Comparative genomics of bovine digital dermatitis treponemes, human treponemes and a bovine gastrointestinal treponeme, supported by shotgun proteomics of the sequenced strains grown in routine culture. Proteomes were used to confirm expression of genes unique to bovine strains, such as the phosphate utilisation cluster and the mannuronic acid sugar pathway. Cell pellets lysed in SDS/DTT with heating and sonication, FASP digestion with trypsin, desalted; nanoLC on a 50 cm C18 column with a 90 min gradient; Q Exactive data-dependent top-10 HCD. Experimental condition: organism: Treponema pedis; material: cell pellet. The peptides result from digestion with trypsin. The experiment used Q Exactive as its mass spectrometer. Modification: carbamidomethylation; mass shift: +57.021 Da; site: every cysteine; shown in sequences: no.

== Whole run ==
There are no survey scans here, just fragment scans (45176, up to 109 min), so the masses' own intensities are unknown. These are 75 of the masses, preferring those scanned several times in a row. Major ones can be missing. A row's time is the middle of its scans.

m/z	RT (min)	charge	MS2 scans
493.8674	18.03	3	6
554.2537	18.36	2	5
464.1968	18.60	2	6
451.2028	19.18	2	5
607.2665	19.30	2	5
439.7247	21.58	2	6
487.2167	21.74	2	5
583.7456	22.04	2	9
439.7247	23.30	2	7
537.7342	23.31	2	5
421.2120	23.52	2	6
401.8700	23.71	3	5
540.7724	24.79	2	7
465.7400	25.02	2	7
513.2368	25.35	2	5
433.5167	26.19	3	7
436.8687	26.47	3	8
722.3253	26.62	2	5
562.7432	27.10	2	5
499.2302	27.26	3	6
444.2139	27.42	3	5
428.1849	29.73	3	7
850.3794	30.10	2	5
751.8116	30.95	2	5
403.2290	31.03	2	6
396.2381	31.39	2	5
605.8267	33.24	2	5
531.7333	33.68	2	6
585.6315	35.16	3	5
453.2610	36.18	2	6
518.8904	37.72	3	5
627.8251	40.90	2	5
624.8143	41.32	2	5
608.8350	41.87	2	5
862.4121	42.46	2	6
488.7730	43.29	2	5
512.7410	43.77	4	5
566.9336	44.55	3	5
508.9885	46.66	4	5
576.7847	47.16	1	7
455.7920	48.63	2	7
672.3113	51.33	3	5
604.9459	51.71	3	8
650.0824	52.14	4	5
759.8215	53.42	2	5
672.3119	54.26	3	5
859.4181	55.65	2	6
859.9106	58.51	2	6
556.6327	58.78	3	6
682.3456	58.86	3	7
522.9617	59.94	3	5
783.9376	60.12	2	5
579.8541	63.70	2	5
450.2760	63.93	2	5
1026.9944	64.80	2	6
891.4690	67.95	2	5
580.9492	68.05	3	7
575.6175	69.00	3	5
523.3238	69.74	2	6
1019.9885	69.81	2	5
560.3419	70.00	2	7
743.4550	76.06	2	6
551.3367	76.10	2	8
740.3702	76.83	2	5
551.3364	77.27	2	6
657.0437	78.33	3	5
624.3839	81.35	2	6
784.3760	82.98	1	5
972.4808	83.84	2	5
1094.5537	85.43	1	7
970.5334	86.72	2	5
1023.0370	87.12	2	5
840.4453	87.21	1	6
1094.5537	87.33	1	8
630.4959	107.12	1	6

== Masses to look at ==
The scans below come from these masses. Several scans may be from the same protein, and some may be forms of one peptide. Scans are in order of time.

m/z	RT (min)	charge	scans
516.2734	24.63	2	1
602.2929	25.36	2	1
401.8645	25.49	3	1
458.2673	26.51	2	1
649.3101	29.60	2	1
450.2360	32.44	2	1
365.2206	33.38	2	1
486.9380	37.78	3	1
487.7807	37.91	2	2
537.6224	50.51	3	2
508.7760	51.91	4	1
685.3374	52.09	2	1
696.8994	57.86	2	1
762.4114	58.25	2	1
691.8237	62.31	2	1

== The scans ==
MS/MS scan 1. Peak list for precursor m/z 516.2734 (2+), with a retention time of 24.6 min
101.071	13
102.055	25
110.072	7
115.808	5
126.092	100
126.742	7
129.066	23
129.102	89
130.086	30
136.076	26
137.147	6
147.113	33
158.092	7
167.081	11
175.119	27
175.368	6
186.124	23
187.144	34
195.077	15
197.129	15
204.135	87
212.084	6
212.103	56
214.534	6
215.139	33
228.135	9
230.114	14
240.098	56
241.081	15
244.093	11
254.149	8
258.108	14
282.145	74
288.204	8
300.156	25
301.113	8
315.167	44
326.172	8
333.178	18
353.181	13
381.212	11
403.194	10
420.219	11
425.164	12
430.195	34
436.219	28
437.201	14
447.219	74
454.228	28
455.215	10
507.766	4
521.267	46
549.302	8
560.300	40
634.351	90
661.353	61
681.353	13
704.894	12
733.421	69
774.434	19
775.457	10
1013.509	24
Peak labels:
y1 +K	147.11
y2 +G	204.14
y3 +E	333.18
y4 +N	447.22
y5 +I	560.30
y6 +T	661.35
y7 +I	774.43
b2 +QE	258.11
y1-H2O	129.10
y1-NH3	130.09
y2-H2O	186.12
y3-H2O	315.17
y4-NH3	430.20
b2-H2O	240.10
b2-NH3	241.08
b3-H2O	353.18
b4-H2O	454.23
b4-NH3	455.22
b6-H2O	681.35
a1	101.07
a2	230.11
parent-NH3^2	507.77
int. NEG	301.11
imm E	102.06
Potential peptides:
* QEITINEGK, 0.99

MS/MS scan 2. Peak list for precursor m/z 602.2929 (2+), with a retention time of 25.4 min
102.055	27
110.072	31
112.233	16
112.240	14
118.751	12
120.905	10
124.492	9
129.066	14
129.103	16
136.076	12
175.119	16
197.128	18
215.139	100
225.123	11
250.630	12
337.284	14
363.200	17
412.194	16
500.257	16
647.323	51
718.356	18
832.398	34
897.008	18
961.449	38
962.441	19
Peak labels:
y1 +R	175.12
y3 +ST	363.20
y4 +H	500.26
y5 +F	647.32
y6 +A	718.36
y7 +N	832.40
y8 +E	961.45
b2-H2O	225.12
b7-H2O^2	412.19
a1	102.06
a2	215.14
imm H	110.07
Potential peptides:
* EIENAFHSTR, 0.99

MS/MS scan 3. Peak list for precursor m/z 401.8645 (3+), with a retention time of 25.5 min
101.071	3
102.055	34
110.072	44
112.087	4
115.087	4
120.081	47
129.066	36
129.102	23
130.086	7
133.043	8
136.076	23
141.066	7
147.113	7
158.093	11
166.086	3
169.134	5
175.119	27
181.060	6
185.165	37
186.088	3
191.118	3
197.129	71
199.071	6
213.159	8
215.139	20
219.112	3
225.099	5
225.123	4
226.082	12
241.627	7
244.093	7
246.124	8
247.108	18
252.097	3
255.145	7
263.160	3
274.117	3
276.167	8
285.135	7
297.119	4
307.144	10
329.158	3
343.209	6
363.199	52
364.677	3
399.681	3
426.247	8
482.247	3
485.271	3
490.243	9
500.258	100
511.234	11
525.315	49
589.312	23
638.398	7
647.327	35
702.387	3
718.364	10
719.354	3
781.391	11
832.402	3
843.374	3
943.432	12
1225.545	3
The same neutral mass as scan 2, in a different charge state and at about the same time. Shared peaks include scan 2's y1, y3, y4, y5, y6 and y7.
Peak labels:
y1 +R	175.12
y2 +T	276.17
y3 +S	363.20
y4 +H	500.26
y5 +F	647.33
y6 +A	718.36
y7 +N	832.40
y1-NH3	158.09
y4-H2O	482.25
y4-H2O^2	241.63
y8-H2O	943.43
b2-H2O	225.12
a1	102.06
a2	215.14
int. NA	186.09
int. AF-CO	191.12
int. AF	219.11
int. HS	225.10
int. EN-H2O	226.08
int. EN	244.09
int. FH	285.14
imm H	110.07
imm R-NH3	112.09
imm F	120.08
Potential peptides:
* EIENAFHSTR, 0.99

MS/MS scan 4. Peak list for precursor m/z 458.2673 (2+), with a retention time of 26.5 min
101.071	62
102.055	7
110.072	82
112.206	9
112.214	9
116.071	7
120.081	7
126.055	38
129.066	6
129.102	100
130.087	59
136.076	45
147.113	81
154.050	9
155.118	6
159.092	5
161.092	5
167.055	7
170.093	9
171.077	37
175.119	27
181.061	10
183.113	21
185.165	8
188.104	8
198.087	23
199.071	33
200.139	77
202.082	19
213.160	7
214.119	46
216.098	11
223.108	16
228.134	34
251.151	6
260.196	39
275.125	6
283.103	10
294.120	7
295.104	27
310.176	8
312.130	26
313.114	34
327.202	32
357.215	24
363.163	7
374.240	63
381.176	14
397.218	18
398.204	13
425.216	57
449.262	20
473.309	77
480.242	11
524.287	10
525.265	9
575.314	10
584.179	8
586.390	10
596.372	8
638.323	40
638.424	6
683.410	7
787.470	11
Peak labels:
y1 +K	147.11
y2 +I	260.20
y3 +N	374.24
y4 +V	473.31
y5 +I	586.39
y7 +SN	787.47
b2 +QS	216.10
y1-H2O	129.10
y1-NH3	130.09
y3-NH3	357.22
y6-NH3	683.41
b2-H2O	198.09
b2-NH3	199.07
b3-H2O	312.13
b3-NH3	313.11
b4-H2O	425.22
b5-H2O	524.29
b5-NH3	525.27
b6-H2O	638.32
a1	101.07
a2	188.10
parent-H2O^2	449.26
int. IV-CO	185.17
int. NI-CO	200.14
int. SN	202.08
int. IV	213.16
int. VN	214.12
int. NI	228.13
int. NIV	327.20
Potential peptides:
* QSNIVNIK, 0.99

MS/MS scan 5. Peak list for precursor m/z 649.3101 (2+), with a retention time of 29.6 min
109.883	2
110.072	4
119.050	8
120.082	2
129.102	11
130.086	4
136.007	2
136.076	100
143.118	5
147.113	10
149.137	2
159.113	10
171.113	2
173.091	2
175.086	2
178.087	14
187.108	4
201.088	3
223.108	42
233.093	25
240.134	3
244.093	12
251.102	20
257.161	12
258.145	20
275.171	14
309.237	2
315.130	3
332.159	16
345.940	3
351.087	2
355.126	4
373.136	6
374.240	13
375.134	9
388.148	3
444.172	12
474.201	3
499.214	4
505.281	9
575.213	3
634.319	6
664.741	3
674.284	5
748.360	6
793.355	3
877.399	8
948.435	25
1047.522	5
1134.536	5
Peak labels:
y1 +K	147.11
y2 +Q	275.17
y3 +V	374.24
y4 +M	505.28
y5 +E	634.32
y6 +N	748.36
y7 +E	877.40
y8 +A	948.44
y9 +V	1047.52
y10 +S	1134.54
b2 +YS	251.10
y1-H2O	129.10
y1-NH3	130.09
y2-H2O	257.16
y2-NH3	258.15
b2-H2O	233.09
b3-H2O	332.16
a2	223.11
int. VA-CO	143.12
int. SV-CO	159.11
int. VA	171.11
int. AE-CO	173.09
int. SV	187.11
int. AE	201.09
int. EN	244.09
int. AEN	315.13
int. ENE-H2O	355.13
int. ENE	373.14
int. NEM	375.13
int. AENE	444.17
int. NEMV	474.20
imm Y	136.08
Potential peptides:
* YSVAENEMVQK, 0.99

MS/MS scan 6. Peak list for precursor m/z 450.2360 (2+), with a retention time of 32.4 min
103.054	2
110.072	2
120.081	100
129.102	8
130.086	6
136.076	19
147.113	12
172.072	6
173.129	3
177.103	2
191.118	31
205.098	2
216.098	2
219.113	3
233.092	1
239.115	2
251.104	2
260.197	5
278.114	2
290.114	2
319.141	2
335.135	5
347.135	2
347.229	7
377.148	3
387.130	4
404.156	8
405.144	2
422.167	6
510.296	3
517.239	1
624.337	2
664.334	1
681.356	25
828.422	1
Peak labels:
y1 +K	147.11
y2 +I	260.20
y3 +S	347.23
y4 +Y	510.30
y5 +N	624.34
y6 +G	681.36
y7 +F	828.42
b2 +AF	219.11
y1-H2O	129.10
y1-NH3	130.09
y6-NH3	664.33
a2	191.12
int. GN	172.07
int. FG-CO	177.10
int. FG	205.10
int. YS-H2O	233.09
int. YS	251.10
int. NY	278.11
int. FGN	319.14
int. GNY	335.14
int. GNYS	422.17
imm F	120.08
imm Y	136.08
Potential peptides:
* AFGNYSIK, 0.99

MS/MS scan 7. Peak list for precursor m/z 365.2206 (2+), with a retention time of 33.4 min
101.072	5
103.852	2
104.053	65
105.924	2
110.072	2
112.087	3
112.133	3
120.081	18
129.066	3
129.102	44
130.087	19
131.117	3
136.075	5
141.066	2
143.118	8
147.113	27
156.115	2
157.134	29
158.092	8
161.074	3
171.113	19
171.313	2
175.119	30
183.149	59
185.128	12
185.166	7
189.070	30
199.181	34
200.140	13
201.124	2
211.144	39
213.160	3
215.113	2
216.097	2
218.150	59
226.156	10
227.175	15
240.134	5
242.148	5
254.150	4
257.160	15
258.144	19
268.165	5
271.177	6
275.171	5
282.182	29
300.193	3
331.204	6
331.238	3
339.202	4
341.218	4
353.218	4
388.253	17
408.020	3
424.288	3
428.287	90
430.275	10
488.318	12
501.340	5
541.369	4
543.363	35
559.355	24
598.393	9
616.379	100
Peak labels:
y1 +K	147.11
y2 +A	218.15
y3 +I	331.24
y4 +P	428.29
y5 +I	541.37
y6 +G	598.39
b2 +MG	189.07
y1-H2O	129.10
y1-NH3	130.09
y2-H2O	200.14
y2-NH3	201.12
a2	161.07
int. GIP	268.17
int. PIA	282.18
imm M	104.05
Potential peptides:
* MGIPIAK, 0.99

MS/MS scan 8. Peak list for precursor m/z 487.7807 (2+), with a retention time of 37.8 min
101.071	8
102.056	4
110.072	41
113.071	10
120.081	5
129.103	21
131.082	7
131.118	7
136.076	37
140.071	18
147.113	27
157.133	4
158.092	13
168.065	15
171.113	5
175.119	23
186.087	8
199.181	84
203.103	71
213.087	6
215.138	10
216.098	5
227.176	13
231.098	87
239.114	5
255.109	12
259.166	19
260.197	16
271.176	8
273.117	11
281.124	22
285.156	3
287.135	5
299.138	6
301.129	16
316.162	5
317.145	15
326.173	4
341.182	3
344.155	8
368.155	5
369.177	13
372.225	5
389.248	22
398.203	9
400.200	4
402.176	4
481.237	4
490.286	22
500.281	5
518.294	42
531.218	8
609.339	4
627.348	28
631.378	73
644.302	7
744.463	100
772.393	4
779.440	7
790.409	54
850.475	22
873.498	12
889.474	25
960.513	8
Peak labels:
y1 +R	175.12
y3 +TI	389.25
y4 +E	518.29
y5 +L	631.38
y6 +I	744.46
y7 +E	873.50
b2 +TE	231.10
y1-NH3	158.09
y2-NH3	271.18
y3-NH3	372.23
y4-H2O	500.28
b2-H2O	213.09
b3-H2O	326.17
a2	203.10
int. IL-CO	199.18
int. TI	215.14
int. IL	227.18
imm E	102.06
Potential peptides:
* TEILETIR, 0.99

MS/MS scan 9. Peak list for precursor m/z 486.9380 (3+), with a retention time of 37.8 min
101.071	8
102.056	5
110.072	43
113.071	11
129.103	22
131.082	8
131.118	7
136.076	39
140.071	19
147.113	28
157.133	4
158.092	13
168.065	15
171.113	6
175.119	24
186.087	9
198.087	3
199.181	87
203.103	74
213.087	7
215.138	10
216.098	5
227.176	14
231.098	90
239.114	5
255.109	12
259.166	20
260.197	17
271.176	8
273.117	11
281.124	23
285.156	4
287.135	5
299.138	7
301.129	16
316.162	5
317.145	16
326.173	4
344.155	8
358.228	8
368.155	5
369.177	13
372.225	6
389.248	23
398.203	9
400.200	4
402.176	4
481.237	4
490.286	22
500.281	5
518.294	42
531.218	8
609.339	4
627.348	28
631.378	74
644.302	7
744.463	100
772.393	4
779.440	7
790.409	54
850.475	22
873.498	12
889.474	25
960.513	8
Peak labels:
y1 +K	147.11
y2 +L	260.20
y4 +TE	490.29
y5 +H	627.35
y6 +Y	790.41
y7 +V	889.47
y8 +A	960.51
b2 +II	227.18
y1-H2O	129.10
y5-H2O	609.34
y6-H2O	772.39
a2	199.18
int. GTN-H2O	255.11
int. GTN	273.12
int. NAV	285.16
int. TNA	287.14
int. GTNA	344.16
int. HTE	368.16
int. VYH	400.20
int. YHT	402.18
int. HTEL	481.24
int. YHTE	531.22
imm E	102.06
imm H	110.07
imm Y	136.08
Potential peptides:
* IIGTNAVYHTELK, 0.99
Probably co-isolated: TEILETIR (2+), giving y1 175.12, b2 231.10, y3 389.25, y4 518.29, y5 631.38, y6 744.46, y7 873.50

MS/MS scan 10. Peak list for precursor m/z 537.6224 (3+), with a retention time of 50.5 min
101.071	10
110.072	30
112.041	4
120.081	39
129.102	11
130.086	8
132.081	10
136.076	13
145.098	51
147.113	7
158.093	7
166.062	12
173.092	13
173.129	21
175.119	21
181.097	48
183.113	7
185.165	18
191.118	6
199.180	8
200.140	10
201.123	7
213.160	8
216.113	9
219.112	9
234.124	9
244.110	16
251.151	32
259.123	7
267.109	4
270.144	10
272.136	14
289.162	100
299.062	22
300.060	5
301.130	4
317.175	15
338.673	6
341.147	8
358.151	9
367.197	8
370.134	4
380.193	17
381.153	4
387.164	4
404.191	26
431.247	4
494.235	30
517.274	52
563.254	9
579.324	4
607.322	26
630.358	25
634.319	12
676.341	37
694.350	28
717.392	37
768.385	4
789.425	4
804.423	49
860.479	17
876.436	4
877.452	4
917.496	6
Peak labels:
y1 +R	175.12
y2 +N	289.16
y3 +D	404.19
y4 +L	517.27
y5 +L	630.36
y6 +S	717.39
y7 +S	804.42
b2 +LH	251.15
b3 +E	380.19
b4 +N	494.24
b5 +L	607.32
b6 +S	694.35
y1-NH3	158.09
y2-NH3	272.14
y3-NH3	387.16
b6-H2O	676.34
b6-H2O^2	338.67
b7-H2O	789.43
b8-NH3	877.45
a5	579.32
int. LS-CO	173.13
int. LS-H2O	183.11
int. LS	201.12
int. HE	267.11
int. HEN	381.15
imm H	110.07
Potential peptides:
* LHENLSLSSLLDNR, 0.99

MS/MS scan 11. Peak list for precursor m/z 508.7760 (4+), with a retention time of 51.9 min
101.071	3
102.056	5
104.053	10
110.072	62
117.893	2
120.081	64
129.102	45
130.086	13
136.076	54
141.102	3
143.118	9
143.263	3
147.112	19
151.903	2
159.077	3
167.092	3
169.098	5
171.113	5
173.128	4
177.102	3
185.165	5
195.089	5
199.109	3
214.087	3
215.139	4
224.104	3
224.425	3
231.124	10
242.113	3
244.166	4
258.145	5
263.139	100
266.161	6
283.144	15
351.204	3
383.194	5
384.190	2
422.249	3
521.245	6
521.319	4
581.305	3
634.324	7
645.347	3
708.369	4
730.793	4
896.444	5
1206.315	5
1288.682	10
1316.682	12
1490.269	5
Peak labels: no assignments
Potential peptides: no peptide assigned

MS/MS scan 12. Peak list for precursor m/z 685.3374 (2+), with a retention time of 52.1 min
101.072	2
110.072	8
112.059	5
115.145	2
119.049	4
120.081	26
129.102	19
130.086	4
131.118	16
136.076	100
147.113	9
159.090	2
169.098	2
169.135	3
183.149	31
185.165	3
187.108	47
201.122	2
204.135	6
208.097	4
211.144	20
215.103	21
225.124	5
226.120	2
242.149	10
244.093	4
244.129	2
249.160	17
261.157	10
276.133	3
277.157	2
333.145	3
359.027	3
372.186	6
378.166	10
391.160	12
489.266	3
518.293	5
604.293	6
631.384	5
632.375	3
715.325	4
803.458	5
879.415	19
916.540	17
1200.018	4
Peak labels:
y1 +K	147.11
y2 +N	261.16
y4 +VE	489.27
y5 +D	604.29
y7 +FQ	879.42
b2 +DV	215.10
b3 +Y	378.17
y1-H2O	129.10
y1-NH3	130.09
y2-NH3	244.13
y3-H2O	372.19
y6-NH3	715.33
a2	187.11
int. QD	244.09
int. YI-CO	249.16
int. FQ	276.13
int. YI	277.16
int. FQD	391.16
imm Q	101.07
imm F	120.08
imm Y	136.08
Potential peptides:
* DVYIFQDVENK, 0.99

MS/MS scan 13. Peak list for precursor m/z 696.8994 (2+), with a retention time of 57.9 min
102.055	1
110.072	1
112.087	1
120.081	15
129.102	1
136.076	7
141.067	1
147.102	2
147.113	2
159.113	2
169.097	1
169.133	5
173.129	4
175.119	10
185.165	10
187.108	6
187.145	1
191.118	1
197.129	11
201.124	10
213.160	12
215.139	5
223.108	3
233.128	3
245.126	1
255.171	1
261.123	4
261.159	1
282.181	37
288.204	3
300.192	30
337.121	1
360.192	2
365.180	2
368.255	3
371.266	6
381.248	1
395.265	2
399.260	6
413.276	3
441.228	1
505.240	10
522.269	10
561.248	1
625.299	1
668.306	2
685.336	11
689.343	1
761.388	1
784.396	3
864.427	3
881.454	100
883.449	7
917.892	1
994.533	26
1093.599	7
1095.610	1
Peak labels:
y1 +R	175.12
y4 +PYS	522.27
y5 +Y	685.34
y6 +V	784.40
y7 +P	881.45
y7^2	441.23
y8 +L	994.53
y9 +V	1093.60
b2 +VS	187.11
b3 +L	300.19
b4 +V	399.26
y2-NH3	245.13
y4-NH3	505.24
y5-NH3	668.31
y7-NH3	864.43
b2-H2O	169.10
b3-H2O	282.18
b4-H2O	381.25
a2	159.11
a4	371.27
int. PV-CO	169.13
int. SL-CO	173.13
int. LV-CO	185.17
int. PV	197.13
int. SL	201.12
int. LV	213.16
int. YP-CO	233.13
int. YP	261.12
int. PVY	360.19
int. SLVL	413.28
imm R-NH3	112.09
imm Y	136.08
Potential peptides:
* VSLVLPVYPYSR, 0.99

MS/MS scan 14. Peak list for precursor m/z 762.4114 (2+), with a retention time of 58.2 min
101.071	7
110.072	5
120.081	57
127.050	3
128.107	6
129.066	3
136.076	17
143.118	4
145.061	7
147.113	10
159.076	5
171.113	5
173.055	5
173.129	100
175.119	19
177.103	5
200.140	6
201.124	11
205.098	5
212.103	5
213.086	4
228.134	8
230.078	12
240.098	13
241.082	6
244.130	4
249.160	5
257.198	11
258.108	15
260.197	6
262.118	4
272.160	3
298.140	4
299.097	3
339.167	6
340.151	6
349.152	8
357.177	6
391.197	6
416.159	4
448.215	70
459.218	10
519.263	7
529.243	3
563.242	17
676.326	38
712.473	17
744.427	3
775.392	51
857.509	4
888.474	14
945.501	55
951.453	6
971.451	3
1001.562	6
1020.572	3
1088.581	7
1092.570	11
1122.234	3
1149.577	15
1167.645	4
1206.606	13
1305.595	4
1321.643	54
Peak labels:
y1 +K	147.11
y2 +I	260.20
y6	744.43
y7 +I	857.51
y8 +Y	1020.57
y9 +F	1167.65
b2 +QE	258.11
b3 +V	357.18
b2-H2O	240.10
b2-NH3	241.08
b3-H2O	339.17
b3-NH3	340.15
a1	101.07
imm F	120.08
imm Y	136.08
Potential peptides:
* QEVFYINLQEIK, 0.99

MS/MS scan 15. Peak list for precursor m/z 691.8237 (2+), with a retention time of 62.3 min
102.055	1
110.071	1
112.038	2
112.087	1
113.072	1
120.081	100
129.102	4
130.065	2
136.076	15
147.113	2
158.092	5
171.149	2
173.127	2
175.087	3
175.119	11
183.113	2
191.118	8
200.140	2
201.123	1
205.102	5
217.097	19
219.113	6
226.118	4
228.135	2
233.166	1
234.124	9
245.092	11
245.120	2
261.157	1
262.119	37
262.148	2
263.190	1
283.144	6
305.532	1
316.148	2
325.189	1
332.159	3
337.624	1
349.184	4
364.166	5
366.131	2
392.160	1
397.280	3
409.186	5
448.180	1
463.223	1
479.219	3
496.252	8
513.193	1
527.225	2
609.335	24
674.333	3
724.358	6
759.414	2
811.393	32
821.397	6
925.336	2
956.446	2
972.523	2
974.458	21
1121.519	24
Peak labels:
y1 +R	175.12
y2 +S	262.15
y3 +S	349.18
y4 +F	496.25
y5 +L	609.34
y6 +D	724.36
y7 +S	811.39
y8 +Y	974.46
y9 +F	1121.52
b2 +FN	262.12
b3 +F	409.19
y1-NH3	158.09
y2-NH3	245.12
y3-NH3	332.16
y4-NH3	479.22
y8-H2O	956.45
b2-NH3	245.09
b3-NH3	392.16
a2	234.12
int. LF-CO	233.17
int. LF	261.16
int. SDL	316.15
int. YSD	366.13
imm R-NH3	112.09
imm F	120.08
imm Y	136.08
Potential peptides:
* FNFYSDLFSSR, 0.99

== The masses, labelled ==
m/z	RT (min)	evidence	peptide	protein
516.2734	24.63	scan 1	QEITINEGK	prs
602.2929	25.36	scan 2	EIENAFHSTR	prs
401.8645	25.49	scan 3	EIENAFHSTR	prs
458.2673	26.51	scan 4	QSNIVNIK	prs
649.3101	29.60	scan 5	YSVAENEMVQK	prs
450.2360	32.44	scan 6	AFGNYSIK	SPFH domain-containing protein (A0AA87NQ55)
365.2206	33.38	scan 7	MGIPIAK	Transposase (putative) YhgA-like domain-containing protein (A0AA87NSU3)
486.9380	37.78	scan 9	IIGTNAVYHTELK	prs
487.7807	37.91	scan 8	TEILETIR	prs
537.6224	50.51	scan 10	LHENLSLSSLLDNR	prs
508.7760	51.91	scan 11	not assigned	-
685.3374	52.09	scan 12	DVYIFQDVENK	prs
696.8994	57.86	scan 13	VSLVLPVYPYSR	prs
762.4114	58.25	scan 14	QEVFYINLQEIK	SPFH domain-containing protein (A0AA87NQ55)
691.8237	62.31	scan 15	FNFYSDLFSSR	prs

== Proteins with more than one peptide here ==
- Scans 1, 2, 3, 4, 5, 8, 9, 10, 12, 13 and 15: 10 peptides of ribose-phosphate diphosphokinase (prs, S5ZSN3, Treponema pedis). These scans cover residues 46-67, 98-105, 108-127, 156-167, 203-212, 282-289, 356-368 and 389-402 of its 417 residues.
- Scans 6 and 14: 2 peptides of SPFH domain-containing protein (HMPREF9195_02068, A0AA87NQ55, Treponema medium). These scans cover residues 124-135 and 160-167 of its 408 residues.